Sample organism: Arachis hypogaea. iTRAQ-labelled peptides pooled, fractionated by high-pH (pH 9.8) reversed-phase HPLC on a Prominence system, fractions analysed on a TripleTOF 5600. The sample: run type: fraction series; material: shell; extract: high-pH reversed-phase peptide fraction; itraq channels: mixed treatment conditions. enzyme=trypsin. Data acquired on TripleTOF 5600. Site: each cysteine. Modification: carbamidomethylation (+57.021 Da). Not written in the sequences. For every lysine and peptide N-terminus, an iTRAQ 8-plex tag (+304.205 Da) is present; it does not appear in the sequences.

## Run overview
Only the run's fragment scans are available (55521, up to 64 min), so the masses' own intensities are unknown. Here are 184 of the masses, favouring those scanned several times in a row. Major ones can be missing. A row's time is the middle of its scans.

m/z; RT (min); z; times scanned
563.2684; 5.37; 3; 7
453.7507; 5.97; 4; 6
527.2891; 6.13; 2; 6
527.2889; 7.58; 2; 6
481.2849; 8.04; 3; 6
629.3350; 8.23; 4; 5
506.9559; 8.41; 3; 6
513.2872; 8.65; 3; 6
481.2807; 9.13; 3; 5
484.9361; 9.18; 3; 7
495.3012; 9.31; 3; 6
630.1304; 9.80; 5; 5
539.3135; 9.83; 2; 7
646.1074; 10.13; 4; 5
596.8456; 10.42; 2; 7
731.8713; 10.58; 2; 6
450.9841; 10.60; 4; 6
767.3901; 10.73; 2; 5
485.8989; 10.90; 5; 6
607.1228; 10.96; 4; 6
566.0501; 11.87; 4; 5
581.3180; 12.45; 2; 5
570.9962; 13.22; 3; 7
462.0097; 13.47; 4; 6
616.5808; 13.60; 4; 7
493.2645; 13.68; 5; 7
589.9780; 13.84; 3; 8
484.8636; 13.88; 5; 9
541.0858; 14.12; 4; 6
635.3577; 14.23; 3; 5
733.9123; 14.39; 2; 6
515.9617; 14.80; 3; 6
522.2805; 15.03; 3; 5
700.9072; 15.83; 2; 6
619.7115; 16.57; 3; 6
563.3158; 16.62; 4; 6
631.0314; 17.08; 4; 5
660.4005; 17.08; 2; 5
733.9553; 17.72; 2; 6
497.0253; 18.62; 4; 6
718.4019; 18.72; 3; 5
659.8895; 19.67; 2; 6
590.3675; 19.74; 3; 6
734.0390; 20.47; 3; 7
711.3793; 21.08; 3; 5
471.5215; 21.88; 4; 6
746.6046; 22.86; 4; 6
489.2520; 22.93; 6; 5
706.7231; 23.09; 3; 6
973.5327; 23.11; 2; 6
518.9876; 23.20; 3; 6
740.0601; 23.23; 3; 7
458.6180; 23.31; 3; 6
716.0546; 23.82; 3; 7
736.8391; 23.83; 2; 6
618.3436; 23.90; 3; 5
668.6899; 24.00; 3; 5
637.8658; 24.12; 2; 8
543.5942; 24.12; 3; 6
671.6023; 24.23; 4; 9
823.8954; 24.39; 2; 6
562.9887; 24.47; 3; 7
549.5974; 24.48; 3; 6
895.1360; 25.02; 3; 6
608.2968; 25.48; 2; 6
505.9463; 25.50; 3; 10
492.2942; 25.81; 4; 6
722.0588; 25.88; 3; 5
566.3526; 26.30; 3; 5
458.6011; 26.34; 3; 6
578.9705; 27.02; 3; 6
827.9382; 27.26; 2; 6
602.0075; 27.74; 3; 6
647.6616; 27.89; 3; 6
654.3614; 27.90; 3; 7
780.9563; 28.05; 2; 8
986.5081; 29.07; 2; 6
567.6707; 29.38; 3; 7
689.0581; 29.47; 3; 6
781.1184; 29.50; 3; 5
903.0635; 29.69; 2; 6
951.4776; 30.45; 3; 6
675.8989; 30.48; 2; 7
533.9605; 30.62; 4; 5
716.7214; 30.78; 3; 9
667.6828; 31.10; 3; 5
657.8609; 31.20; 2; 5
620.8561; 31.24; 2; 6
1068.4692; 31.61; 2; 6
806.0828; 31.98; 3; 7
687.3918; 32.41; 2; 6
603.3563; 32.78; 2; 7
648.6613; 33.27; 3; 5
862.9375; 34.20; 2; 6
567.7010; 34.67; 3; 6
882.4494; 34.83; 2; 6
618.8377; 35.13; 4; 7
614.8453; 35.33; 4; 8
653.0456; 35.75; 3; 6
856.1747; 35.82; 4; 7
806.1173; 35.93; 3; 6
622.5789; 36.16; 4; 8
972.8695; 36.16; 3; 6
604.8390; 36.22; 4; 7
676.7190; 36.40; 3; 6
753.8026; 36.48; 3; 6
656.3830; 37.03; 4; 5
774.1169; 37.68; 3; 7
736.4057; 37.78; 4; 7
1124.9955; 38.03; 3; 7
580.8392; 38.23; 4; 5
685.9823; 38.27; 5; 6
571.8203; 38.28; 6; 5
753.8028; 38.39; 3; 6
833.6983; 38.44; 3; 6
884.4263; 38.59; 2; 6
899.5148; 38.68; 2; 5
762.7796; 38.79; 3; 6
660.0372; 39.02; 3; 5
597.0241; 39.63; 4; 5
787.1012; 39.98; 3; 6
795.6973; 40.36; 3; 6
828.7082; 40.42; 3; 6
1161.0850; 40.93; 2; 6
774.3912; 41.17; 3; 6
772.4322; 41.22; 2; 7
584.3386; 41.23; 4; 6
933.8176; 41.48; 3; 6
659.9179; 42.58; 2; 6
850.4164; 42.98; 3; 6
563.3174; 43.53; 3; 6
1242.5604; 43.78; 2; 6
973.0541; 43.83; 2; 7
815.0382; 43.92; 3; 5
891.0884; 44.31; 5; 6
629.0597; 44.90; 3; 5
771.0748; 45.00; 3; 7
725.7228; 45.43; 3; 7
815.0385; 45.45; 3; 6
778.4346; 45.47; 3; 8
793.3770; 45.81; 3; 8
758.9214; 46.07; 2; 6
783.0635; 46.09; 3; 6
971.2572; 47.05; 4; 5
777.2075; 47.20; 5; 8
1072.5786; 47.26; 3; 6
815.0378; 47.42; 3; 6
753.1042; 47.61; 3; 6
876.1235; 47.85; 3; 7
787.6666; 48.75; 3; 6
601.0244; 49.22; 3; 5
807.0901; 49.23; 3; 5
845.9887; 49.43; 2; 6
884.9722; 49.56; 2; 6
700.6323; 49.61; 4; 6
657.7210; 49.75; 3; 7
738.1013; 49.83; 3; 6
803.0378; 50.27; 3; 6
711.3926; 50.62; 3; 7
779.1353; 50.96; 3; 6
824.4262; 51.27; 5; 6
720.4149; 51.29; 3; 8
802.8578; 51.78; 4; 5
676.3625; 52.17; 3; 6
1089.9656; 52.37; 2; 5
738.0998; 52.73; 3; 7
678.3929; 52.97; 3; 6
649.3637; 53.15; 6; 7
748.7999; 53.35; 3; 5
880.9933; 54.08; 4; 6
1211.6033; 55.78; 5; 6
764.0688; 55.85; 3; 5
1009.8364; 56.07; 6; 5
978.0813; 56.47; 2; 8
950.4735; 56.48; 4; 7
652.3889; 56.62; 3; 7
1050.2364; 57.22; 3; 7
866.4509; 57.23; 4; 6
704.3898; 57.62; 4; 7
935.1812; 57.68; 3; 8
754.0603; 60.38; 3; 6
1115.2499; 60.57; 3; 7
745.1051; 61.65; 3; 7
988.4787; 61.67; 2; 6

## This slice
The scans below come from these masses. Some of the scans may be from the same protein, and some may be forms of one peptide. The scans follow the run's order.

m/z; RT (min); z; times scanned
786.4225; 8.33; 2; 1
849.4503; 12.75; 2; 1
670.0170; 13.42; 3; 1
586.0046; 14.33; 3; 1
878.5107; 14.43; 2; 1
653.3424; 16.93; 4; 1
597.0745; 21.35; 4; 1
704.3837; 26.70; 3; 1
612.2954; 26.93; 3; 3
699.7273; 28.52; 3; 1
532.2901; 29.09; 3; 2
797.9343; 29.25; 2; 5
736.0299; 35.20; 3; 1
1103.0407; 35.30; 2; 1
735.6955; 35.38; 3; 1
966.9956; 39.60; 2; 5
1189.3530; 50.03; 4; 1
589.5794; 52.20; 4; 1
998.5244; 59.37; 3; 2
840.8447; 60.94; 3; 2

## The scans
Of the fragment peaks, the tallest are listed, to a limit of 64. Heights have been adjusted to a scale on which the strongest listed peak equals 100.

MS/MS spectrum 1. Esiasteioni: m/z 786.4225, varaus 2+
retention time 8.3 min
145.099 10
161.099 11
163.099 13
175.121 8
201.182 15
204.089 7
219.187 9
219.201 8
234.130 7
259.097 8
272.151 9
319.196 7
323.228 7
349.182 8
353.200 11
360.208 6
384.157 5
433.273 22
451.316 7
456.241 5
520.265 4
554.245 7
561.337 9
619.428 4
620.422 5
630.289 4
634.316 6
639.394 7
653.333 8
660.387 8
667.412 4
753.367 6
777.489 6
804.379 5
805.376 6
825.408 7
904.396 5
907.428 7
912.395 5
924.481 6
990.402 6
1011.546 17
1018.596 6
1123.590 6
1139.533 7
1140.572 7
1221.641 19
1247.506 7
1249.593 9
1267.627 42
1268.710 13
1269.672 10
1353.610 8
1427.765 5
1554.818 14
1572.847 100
Candidate sequences:
- QQVSTAVTYDR - 90%
Source protein: Fe-S cluster assembly factor HCF101, chloroplastic (Ahy_A05g023096, A0A445D2D1)
Assignments: y1 175.121, b1 433.273, b2 561.337, y5 653.333, y7 825.408, b7 1018.596

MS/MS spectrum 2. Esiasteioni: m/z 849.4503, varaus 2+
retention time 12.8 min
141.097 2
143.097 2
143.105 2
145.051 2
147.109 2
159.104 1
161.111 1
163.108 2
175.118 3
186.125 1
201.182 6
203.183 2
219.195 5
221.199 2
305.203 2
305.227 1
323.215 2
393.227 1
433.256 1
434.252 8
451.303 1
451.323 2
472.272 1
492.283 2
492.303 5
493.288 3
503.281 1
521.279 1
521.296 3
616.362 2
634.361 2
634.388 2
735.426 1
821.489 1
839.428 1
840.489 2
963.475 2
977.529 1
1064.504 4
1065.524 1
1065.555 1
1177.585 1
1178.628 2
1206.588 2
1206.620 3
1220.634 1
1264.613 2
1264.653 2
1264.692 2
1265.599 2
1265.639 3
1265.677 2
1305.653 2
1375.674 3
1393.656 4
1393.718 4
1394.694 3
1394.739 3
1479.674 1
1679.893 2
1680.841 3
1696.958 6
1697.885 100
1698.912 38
Candidate sequences:
- ESITNQNDVAFR - 90%
Source protein: Protein kinase domain-containing protein (Ahy_A07g034302, A0A445CBV1)
Assignments: y1 175.118, y3 393.227, b1 434.252, y4 492.283, a2 493.288, b2-H2O 503.281, b2 521.279, b3-H2O 616.362, b3 634.361, b4 735.426, y8 963.475, b6 977.529, y9 1064.504, y10 1177.585, b8 1206.588, y11 1264.613, b9 1305.653

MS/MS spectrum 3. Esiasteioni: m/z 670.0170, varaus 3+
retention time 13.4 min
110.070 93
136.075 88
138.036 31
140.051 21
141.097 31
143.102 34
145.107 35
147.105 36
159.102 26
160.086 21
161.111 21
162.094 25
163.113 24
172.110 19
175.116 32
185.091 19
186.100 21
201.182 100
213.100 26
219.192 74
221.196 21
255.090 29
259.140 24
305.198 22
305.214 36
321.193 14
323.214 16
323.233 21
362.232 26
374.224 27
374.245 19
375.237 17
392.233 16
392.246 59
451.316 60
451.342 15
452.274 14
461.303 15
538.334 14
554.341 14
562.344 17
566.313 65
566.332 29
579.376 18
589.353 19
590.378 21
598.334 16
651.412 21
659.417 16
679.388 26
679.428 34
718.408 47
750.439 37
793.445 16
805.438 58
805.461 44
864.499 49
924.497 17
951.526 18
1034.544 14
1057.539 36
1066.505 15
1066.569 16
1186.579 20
Candidate sequences:
- SPLGYEDHSEITVTR - 99%
Source protein: Structural maintenance of chromosomes protein (Ahy_A08g040632, A0A445BZS7)
Assignments: immonium H 110.070, immonium Y 136.075, y1 175.116, y2-NH3 259.140, tag ion 305.214, y3 375.237, b1 392.246, a2 461.303, b4 659.417, y6 718.408, y7 805.438, y8-H2O 924.497, b6 951.526, y9 1057.539, y10 1186.579

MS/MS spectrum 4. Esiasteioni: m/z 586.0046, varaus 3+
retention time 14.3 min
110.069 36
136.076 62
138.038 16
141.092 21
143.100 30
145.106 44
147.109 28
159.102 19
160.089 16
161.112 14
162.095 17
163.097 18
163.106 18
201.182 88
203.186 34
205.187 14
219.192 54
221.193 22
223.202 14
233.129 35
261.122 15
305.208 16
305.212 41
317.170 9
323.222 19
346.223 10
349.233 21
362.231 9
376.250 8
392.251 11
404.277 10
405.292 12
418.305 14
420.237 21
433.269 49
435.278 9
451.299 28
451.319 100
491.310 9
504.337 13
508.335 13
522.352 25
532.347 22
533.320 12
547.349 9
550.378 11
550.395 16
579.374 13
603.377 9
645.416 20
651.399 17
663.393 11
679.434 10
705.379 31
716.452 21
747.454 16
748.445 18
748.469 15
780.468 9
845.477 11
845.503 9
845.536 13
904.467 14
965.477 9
Candidate sequences:
- QVLAEYPEAK - 90%
Source protein: Serine/threonine-protein phosphatase 4 regulatory subunit 2 (Ahy_A03g016146, A0A445E2F2)
Assignments: immonium Y 136.076, tag ion 305.212, b1 433.269, y1 451.319, a2 504.337, y2 522.352, b2 532.347, b3 645.416, y3 651.399, b4 716.452, y4 748.445, b5 845.503

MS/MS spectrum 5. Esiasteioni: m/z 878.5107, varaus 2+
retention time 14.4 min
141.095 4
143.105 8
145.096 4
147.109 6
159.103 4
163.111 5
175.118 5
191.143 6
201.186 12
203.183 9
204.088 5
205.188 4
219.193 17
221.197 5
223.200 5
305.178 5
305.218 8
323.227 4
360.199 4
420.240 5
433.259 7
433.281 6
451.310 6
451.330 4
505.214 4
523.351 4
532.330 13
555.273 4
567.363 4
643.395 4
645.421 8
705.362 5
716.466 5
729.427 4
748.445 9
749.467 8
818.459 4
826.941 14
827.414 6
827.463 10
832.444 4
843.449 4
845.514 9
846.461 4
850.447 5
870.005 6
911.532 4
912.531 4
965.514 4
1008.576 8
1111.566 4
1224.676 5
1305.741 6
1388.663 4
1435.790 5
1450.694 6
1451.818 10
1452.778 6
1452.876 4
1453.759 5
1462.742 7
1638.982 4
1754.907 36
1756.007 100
The same neutral mass as scan 4, at another charge and at about the same time. Shared peaks include scan 4's b3, b4, b5, y1 and y4.
Candidate sequences:
- QVLAEYPEAK - 98%
Source protein: Serine/threonine-protein phosphatase 4 regulatory subunit 2 (Ahy_A03g016146, A0A445E2F2)
Assignments: y1 451.310, b2 532.330, b3 645.421, b4 716.466, y4 748.445, b5 845.514, precursor-NH3++ 870.005, y5 911.532, b6 1008.576, y8 1224.676, y9-H2O 1305.741, precursor 1756.007

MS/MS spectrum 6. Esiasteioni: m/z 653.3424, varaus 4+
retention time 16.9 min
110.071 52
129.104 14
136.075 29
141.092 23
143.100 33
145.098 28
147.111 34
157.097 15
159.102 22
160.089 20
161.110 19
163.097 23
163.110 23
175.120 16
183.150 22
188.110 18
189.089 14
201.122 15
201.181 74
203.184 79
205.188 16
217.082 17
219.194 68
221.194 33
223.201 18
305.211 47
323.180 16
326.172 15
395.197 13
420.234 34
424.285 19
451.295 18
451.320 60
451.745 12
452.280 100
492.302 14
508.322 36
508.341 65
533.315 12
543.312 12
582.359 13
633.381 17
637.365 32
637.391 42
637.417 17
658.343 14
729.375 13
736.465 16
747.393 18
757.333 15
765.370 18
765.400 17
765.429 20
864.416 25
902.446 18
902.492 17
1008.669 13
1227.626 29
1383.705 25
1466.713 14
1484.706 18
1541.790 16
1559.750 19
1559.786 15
Candidate sequences:
- FPESHPLDSSTGVSEVEGK - 99%
Source protein: RCC1-like domain-containing protein (Ahy_A10g048259, A0A445B4Q0)
Assignments: immonium H 110.071, tag ion 305.211, int(PLD) 326.172, a1 424.285, y1 451.320, b5++ 451.745, b1 452.280, y2 508.341, y3 637.391, y4 736.465, b4-H2O 747.393, b4 765.400, b14-H2O++ 864.416, b8 1227.626, y11 1383.705, b11-H2O 1484.706, b12 1559.750

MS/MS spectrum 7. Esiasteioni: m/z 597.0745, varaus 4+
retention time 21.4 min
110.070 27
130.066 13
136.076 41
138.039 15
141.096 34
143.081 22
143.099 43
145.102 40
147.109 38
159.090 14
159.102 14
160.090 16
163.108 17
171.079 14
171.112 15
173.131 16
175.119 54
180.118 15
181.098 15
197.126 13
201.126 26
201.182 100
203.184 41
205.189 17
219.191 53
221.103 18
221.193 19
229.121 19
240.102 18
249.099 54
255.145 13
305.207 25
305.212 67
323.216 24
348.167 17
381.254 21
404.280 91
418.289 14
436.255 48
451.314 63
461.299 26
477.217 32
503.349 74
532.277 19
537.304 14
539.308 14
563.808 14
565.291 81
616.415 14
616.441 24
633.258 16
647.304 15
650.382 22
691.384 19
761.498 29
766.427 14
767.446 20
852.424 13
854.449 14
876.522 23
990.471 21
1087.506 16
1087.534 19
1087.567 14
Candidate sequences:
- MEITSKPTELDEIDR - 99%
Source protein: Clp R domain-containing protein (Ahy_A10g048330, A0A445B4V8)
Assignments: y1 175.119, tag ion 305.212, b1 436.255, y4 532.277, a2 537.304, b2 565.291, y5 647.304, a3 650.382, y12++ 854.449, y8 990.471, y9 1087.534

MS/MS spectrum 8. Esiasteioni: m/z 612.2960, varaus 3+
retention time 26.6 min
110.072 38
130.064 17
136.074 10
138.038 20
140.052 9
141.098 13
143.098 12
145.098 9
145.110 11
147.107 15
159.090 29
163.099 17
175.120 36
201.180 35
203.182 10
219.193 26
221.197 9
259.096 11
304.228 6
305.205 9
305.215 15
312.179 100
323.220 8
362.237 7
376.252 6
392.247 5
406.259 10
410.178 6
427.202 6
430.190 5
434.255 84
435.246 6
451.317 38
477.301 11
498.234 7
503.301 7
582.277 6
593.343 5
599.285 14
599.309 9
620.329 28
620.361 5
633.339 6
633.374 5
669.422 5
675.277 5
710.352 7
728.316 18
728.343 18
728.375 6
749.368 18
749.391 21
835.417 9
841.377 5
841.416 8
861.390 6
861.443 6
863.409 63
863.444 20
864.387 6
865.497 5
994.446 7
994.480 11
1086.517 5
Candidate sequences:
- EWENMLETADHR - 99%
Source protein: RCC1-like domain-containing protein (Ahy_A10g048259, A0A445B4Q0)
Assignments: immonium H 110.072, immonium W 159.090, y1 175.120, y2 312.179, a1 406.259, y3-NH3 410.178, y3 427.202, b1 434.255, y4 498.234, y5 599.285, b2 620.329, y6 728.343, b3 749.368, a4 835.417, y7 841.416, b4 863.409, b5 994.446, y9 1086.517

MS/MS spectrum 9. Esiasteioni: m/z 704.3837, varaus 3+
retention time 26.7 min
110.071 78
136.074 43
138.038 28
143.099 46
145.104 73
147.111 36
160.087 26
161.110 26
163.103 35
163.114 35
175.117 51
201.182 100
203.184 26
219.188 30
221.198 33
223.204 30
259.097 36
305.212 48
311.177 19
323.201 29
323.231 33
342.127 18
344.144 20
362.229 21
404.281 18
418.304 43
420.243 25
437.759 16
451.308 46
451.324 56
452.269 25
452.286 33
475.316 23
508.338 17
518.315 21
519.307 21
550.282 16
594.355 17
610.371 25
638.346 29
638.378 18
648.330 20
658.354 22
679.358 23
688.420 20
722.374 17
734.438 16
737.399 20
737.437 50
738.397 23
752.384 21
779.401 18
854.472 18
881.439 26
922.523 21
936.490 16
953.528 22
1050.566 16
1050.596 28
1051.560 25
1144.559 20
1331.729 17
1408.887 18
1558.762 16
Candidate sequences:
- FWVHLEQACNAK - 65%
Source protein: DUF538 family protein (Ahy_A02g009149, A0A445EFX4), if the peptide is right
Assignments: immonium H 110.071, b4++ 437.759, y1 451.324, b1 452.286, a2 610.371, y9-NH3++ 679.358, y10++ 737.399, b3 737.437

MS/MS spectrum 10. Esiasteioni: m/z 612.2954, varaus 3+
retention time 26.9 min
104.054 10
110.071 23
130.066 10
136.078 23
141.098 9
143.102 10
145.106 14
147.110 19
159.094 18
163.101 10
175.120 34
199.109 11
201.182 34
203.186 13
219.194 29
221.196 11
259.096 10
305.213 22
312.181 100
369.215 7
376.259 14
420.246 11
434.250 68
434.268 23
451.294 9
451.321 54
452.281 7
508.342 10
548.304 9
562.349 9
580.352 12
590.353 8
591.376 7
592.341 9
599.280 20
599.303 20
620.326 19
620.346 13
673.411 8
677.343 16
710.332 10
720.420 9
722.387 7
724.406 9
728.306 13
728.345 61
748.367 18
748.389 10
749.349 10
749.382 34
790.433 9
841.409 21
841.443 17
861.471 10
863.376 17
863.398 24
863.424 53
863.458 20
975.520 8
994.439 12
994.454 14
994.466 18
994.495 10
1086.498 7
Same precursor as scan 8 and at about the same time. Shared peaks include scan 8's b4, b5, y1, y2, y5, y6, y7 and y9.
Candidate sequences:
- EWENMLETADHR - 99%
Source protein: RCC1-like domain-containing protein (Ahy_A10g048259, A0A445B4Q0)
Assignments: immonium M 104.054, immonium H 110.071, immonium W 159.094, y1 175.120, tag ion 305.213, y2 312.181, b1 434.250, a2 592.341, y5 599.280, b2 620.326, y6-H2O 710.332, y6 728.345, b3 749.382, y7 841.409, b4 863.424, b5 994.466, y9 1086.498

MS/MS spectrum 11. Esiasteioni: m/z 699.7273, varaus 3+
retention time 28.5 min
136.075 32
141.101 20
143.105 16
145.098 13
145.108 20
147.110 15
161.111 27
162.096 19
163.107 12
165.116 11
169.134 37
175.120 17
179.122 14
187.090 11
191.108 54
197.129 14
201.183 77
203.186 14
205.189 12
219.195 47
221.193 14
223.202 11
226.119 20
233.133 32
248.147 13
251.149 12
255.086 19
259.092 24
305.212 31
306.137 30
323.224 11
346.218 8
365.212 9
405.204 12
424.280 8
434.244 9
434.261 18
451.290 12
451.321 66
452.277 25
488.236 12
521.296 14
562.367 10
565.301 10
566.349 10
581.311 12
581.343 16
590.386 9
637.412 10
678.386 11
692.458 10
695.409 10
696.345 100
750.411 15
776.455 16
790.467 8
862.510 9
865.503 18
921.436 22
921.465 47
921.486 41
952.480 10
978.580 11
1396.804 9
Candidate sequences:
- FEDPQPVLGLEDK selected as M+2 - 99%
Source protein: PWWP domain-containing protein (Ahy_A05g023441, A0A445D3X3)
Assignments: tag ion 305.212, a1 424.280, y1 451.321, b1 452.277, y2 566.349, b3 696.345, y4-H2O 790.467, y5 865.503, b5 921.465, y6 978.580

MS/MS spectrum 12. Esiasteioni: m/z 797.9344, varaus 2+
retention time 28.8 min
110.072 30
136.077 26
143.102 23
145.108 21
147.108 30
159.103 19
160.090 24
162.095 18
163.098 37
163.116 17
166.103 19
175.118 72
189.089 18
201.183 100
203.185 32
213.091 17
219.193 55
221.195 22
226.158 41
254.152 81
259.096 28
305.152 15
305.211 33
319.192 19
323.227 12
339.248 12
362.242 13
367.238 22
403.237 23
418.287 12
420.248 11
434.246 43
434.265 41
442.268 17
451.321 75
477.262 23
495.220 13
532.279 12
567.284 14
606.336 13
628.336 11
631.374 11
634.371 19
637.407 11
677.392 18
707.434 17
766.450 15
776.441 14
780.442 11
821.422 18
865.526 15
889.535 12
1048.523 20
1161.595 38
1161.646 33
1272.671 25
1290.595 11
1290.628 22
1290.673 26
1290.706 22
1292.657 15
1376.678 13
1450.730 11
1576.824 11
Candidate sequences:
- ELSTLQSELDR - 90%
Source protein: FHA domain-containing protein (Ahy_A04g017432, A0A445DB03)
Assignments: y1 175.118, tag ion 305.211, y3 403.237, y4 532.279, b3 634.371, y9 1048.523, y10 1161.595

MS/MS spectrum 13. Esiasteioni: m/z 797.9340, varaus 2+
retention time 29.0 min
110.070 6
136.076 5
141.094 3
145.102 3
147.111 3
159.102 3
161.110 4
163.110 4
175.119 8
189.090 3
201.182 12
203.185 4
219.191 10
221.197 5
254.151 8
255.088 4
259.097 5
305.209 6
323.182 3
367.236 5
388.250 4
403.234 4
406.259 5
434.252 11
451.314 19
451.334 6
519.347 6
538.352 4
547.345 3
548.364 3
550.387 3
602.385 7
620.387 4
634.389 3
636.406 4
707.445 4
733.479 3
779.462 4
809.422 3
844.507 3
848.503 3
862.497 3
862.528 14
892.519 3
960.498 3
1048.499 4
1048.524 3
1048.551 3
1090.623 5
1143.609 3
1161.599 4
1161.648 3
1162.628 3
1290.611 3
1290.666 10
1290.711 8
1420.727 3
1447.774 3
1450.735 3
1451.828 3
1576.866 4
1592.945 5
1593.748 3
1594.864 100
The same precursor as scan 12 and at about the same time. Shared peaks include scan 12's y1, y3, y9 and y10.
Candidate sequences:
- ELSTLQSELDR - 90%
Source protein: FHA domain-containing protein (Ahy_A04g017432, A0A445DB03)
Assignments: y1 175.119, y3 403.234, a1 406.259, b1 434.252, a2 519.347, b2 547.345, b5 848.503, y9 1048.524, y10-H2O 1143.609, y10 1161.599, b10 1420.727, precursor 1594.864

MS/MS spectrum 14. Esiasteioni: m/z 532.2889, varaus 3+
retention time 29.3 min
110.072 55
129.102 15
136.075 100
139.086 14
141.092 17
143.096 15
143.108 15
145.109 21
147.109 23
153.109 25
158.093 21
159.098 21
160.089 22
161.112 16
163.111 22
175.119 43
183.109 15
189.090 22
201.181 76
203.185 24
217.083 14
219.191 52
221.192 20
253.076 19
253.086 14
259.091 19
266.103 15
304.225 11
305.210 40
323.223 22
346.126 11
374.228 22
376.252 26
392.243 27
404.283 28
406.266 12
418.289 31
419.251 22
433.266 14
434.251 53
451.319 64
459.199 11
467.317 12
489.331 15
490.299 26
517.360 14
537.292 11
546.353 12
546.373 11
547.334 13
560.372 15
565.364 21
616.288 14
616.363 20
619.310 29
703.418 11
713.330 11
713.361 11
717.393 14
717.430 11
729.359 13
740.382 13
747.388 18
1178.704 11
The same neutral mass as scan 13, at another charge and at about the same time. The peaks in common include scan 13's b1, b2 and y1.
Candidate sequences:
- ELSTLQSELDR - 90%
Source protein: FHA domain-containing protein (Ahy_A04g017432, A0A445DB03)
Assignments: y1-NH3 158.093, y1 175.119, tag ion 305.210, a1 406.266, b1 434.251, b2 547.334, b3-H2O 616.363, y5 619.310, y6-H2O 729.359

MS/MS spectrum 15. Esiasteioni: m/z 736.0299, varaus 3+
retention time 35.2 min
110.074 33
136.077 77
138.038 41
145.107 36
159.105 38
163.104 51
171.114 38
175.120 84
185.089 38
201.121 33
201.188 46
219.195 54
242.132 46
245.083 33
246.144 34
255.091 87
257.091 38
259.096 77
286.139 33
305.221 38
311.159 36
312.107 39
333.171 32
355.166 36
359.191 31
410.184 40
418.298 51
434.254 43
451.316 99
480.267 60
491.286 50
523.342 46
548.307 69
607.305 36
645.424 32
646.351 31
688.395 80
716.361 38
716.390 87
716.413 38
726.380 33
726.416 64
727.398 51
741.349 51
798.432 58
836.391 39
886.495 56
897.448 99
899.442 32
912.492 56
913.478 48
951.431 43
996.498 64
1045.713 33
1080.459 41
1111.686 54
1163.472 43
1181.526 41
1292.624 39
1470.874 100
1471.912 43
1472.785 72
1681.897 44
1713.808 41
Candidate sequences:
- EGDETDETLNAFVFTGR selected as M+1 - 50%
Source protein: PWWP domain-containing protein (Ahy_A05g023441, A0A445D3X3), if the peptide is right
Assignments: y1 175.120, b1 434.254, b2 491.286, y6 726.380, b5 836.391, b6 951.431, b7 1080.459, b8 1181.526

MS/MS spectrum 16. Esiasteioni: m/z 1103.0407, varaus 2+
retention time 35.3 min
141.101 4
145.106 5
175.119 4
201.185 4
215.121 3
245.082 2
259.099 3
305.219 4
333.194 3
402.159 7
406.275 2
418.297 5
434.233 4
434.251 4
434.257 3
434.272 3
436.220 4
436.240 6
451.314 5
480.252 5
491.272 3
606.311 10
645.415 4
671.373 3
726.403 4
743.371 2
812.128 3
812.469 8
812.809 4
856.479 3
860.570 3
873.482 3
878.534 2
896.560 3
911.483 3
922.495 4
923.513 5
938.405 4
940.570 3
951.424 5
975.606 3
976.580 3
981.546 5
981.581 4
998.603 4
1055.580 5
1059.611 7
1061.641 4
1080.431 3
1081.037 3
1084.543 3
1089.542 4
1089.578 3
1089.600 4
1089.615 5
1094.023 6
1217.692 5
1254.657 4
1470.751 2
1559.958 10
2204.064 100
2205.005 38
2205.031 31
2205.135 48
Candidate sequences:
- EGDETDETLNAFVFTGR - 90%
Source protein: PWWP domain-containing protein (Ahy_A05g023441, A0A445D3X3)
Assignments: y1 175.119, y3 333.194, b1 434.257, y4 480.252, b2 491.272, b3 606.311, y6 726.403, y8 911.483, b6 951.424, precursor-H2O++ 1094.023, y11 1254.657, y13 1470.751

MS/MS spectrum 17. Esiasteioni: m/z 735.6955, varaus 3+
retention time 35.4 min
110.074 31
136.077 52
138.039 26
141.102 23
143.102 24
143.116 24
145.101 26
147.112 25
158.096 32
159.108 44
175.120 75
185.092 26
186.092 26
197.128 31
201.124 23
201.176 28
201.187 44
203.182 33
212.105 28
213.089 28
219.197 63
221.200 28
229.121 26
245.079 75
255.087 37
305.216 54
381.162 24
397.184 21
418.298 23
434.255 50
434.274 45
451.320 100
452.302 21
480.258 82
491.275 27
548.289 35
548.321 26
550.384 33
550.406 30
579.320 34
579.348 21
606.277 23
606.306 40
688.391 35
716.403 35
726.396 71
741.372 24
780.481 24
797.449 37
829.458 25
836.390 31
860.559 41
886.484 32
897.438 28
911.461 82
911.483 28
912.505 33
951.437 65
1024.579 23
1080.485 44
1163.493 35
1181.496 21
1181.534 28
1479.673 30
The same neutral mass as scan 16, in a different charge state and at about the same time. Recurring here: that scan's b1, b2, b3, b6, y1, y4, y6 and y8.
Candidate sequences:
- EGDETDETLNAFVFTGR - 99%
Source protein: PWWP domain-containing protein (Ahy_A05g023441, A0A445D3X3)
Assignments: y1 175.120, tag ion 305.216, b1 434.255, y4 480.258, b2 491.275, y5 579.320, b3 606.306, y6 726.396, b5 836.390, y8 911.483, b6 951.437, b7 1080.485, b8-H2O 1163.493, b8 1181.496, b11 1479.673

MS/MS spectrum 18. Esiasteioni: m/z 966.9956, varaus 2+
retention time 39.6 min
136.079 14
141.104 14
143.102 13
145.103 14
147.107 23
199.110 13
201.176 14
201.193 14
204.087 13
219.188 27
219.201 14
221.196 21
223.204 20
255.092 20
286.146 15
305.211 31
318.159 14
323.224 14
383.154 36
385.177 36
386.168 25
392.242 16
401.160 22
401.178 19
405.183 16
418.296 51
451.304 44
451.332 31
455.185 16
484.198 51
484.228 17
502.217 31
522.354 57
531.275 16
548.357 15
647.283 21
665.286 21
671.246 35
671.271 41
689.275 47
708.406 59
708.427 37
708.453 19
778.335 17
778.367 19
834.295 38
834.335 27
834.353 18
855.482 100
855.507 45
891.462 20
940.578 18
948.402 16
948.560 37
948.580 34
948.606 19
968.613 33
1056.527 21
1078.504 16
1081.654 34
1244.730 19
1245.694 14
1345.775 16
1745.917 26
Candidate sequences: not identified

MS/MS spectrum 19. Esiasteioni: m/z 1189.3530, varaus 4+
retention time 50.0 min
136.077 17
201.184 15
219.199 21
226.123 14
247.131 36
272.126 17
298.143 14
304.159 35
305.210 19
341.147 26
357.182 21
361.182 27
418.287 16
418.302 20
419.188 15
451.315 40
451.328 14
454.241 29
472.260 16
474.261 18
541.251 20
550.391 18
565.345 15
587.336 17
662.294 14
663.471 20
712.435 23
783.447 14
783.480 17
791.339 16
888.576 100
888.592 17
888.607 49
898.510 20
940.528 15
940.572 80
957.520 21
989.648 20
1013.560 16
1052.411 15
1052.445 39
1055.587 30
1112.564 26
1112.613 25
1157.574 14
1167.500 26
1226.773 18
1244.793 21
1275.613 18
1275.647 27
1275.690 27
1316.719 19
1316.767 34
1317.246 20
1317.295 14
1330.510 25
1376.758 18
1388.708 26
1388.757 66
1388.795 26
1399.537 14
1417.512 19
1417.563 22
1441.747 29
Candidate sequences:
- IVTRDVPIVESSEN(deam)VDDEVEELSDGGHVFAVGDFVWGK - 30%
- IVTRDVPIVESSENVDDEVEELSDGGHVFAVGDFVWGK selected as M+1 - 25%
A deamidated peptide is hard to tell from a heavier isotope of the unmodified one.
Source protein: PWWP domain-containing protein (Ahy_A05g023441, A0A445D3X3), if the peptide is right
Assignments, taking the likeliest candidate: b1 418.302, y1 451.315, y5 940.572, y6 1055.587, y18++ 1112.564, y7 1112.613

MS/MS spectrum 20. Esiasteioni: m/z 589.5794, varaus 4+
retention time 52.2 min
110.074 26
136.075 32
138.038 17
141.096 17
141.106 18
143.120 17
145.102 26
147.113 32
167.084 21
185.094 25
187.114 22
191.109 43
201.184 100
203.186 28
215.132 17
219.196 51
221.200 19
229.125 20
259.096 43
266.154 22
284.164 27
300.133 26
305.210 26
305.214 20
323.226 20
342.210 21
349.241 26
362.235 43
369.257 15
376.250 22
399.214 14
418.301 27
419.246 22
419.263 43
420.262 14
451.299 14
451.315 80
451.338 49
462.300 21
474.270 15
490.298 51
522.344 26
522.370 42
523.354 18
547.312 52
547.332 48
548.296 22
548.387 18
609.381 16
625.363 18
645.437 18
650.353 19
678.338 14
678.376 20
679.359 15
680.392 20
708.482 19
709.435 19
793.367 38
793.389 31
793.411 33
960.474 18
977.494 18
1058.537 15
Candidate sequences:
- GGAGMDPSVILDMVSVAK - 90%
Source protein: Ribosomal RNA-processing protein 42 (Ahy_B10g106337, A0A444XAI3)
Assignments: tag ion 305.214, b1 362.235, b2 419.263, y1 451.315, a3 462.300, b3 490.298, b4 547.312, b6 793.389, b9-H2O 1058.537

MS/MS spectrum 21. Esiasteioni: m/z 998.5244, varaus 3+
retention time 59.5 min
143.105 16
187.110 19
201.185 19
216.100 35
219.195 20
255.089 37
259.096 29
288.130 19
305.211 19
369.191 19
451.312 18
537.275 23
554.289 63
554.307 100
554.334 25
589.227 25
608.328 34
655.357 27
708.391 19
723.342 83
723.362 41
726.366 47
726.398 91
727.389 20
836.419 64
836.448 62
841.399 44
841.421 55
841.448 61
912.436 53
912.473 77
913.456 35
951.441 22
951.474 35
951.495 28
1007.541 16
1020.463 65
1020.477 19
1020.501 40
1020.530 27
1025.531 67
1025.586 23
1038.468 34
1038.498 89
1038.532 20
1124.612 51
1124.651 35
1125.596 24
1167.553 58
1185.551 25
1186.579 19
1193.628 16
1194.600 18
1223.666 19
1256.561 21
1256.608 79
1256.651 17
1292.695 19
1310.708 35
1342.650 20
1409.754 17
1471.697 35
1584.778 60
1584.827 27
Candidate sequences:
- STDDLN(deam)SFASQLVSVVLADATPAGGPR - 99%
Source protein: Protein kinase domain-containing protein (Ahy_A07g034302, A0A445CBV1)
Assignments: int(VS) 187.110, int(SQ) 216.100, y4-NH3 369.191, y6-NH3 537.275, y12-NH3++ 554.289, y6 554.307, b3 608.328, y7 655.357, y8-H2O 708.391, b4 723.342, y8 726.398, b5 836.419, y9 841.421, y10 912.436, b6 951.441, y11-H2O 1007.541, b7-H2O 1020.477, y11 1025.531, b7 1038.498, y12 1124.612, b8-H2O 1167.553, b8 1185.551, y24++ 1193.628, y13 1223.666, b9 1256.608, y14-H2O 1292.695, y14 1310.708, y15 1409.754, b11 1471.697, b12 1584.778

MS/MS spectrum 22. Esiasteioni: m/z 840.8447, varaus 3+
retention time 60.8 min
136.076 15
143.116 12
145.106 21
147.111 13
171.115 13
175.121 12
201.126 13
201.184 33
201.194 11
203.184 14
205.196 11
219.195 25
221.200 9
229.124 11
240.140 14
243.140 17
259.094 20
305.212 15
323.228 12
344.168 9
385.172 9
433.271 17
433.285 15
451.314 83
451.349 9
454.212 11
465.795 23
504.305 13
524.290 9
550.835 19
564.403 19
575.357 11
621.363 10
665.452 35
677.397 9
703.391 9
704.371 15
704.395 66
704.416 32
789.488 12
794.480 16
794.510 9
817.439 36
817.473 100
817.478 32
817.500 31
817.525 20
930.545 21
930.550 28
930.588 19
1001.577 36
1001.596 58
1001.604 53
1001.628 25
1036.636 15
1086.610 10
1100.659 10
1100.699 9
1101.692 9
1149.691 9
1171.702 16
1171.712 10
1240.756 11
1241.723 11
Candidate sequences:
- QAAEIIAVASILELETLK - 99%
Source protein: PWWP domain-containing protein (Ahy_A05g023441, A0A445D3X3)
Assignments: tag ion 305.212, b1 433.271, y1 451.314, b2 504.305, y2 564.403, y7++ 575.357, y3 665.452, b4 704.395, y4 794.480, b5 817.473, b6 930.550, b7 1001.596, y6 1036.636, b8 1100.659, y7 1149.691, b9 1171.702, b10-NH3 1241.723

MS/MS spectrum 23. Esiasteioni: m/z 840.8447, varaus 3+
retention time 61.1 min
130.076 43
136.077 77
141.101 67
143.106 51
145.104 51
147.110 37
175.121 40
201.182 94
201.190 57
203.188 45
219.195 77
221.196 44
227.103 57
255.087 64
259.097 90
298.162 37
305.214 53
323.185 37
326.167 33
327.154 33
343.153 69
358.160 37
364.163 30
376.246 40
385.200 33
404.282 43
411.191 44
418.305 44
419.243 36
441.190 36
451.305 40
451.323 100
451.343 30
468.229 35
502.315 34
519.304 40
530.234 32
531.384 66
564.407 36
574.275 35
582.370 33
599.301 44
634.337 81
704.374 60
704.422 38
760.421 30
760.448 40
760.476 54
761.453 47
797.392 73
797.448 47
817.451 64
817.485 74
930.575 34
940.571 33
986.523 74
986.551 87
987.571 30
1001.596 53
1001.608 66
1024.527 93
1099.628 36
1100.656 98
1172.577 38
Same precursor as scan 22 and at about the same time. Shared peaks include that scan's b5, b7, b8, y1 and y2.
Candidate sequences:
- QAAEIIAVASILELETLK - 90%
Source protein: PWWP domain-containing protein (Ahy_A05g023441, A0A445D3X3)
Assignments: tag ion 305.214, y1 451.323, y2 564.407, b4 704.374, y11++ 760.476, b5 817.485, b6 930.575, b7 1001.596, b8 1100.656

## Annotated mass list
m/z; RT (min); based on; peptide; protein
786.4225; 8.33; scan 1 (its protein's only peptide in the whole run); QQVSTAVTYDR; Fe-S cluster assembly factor HCF101, chloroplastic (A0A445D2D1) (rests on one peptide)
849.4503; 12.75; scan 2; ESITNQNDVAFR; Protein kinase domain-containing protein (A0A445CBV1)
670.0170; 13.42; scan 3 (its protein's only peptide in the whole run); SPLGYEDHSEITVTR; Structural maintenance of chromosomes protein (A0A445BZS7) (rests on one peptide)
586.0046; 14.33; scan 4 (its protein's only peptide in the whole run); QVLAEYPEAK; Serine/threonine-protein phosphatase 4 regulatory subunit 2 (A0A445E2F2) (rests on one peptide)
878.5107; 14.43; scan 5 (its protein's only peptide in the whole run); QVLAEYPEAK; Serine/threonine-protein phosphatase 4 regulatory subunit 2 (A0A445E2F2) (rests on one peptide)
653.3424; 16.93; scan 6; FPESHPLDSSTGVSEVEGK; RCC1-like domain-containing protein (A0A445B4Q0)
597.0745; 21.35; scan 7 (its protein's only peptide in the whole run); MEITSKPTELDEIDR; Clp R domain-containing protein (A0A445B4V8) (rests on one peptide)
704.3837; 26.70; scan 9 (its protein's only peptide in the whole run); FWVHLEQACNAK (uncertain); DUF538 family protein (A0A445EFX4), if the peptide is right (rests on one peptide)
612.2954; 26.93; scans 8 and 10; EWENMLETADHR; RCC1-like domain-containing protein (A0A445B4Q0)
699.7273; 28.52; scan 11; FEDPQPVLGLEDK selected as M+2; PWWP domain-containing protein (A0A445D3X3)
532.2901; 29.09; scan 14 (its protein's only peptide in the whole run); ELSTLQSELDR; FHA domain-containing protein (A0A445DB03) (rests on one peptide)
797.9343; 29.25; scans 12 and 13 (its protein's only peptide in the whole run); ELSTLQSELDR; FHA domain-containing protein (A0A445DB03) (rests on one peptide)
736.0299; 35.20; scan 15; EGDETDETLNAFVFTGR selected as M+1 (only a guess); PWWP domain-containing protein (A0A445D3X3), if the peptide is right
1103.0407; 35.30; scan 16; EGDETDETLNAFVFTGR; PWWP domain-containing protein (A0A445D3X3)
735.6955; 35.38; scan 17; EGDETDETLNAFVFTGR; PWWP domain-containing protein (A0A445D3X3)
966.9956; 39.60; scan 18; unassigned; -
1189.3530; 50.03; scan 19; IVTRDVPIVESSEN(deam)VDDEVEELSDGGHVFAVGDFVWGK (only a guess); PWWP domain-containing protein (A0A445D3X3), if the peptide is right
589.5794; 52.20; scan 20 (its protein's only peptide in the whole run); GGAGMDPSVILDMVSVAK; Ribosomal RNA-processing protein 42 (A0A444XAI3) (rests on one peptide)
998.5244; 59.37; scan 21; STDDLN(deam)SFASQLVSVVLADATPAGGPR; Protein kinase domain-containing protein (A0A445CBV1)
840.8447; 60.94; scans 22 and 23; QAAEIIAVASILELETLK; PWWP domain-containing protein (A0A445D3X3)

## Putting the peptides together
- Scans 2 and 21: 2 peptides of Protein kinase domain-containing protein (Ahy_A07g034302, A0A445CBV1). These scans cover residues 5-16 and 65-91 of its 706 residues.
- Scans 6, 8 and 10: 2 peptides of RCC1-like domain-containing protein (Ahy_A10g048259, A0A445B4Q0). These scans cover residues 173-191 and 569-580 of its 620 residues.
- Scans 11, 16, 17, 22 and 23: 3 peptides of PWWP domain-containing protein (Ahy_A05g023441, A0A445D3X3). These scans cover residues 332-349, 367-379 and 454-470 of its 889 residues. Scans 15 and 19 may belong here too.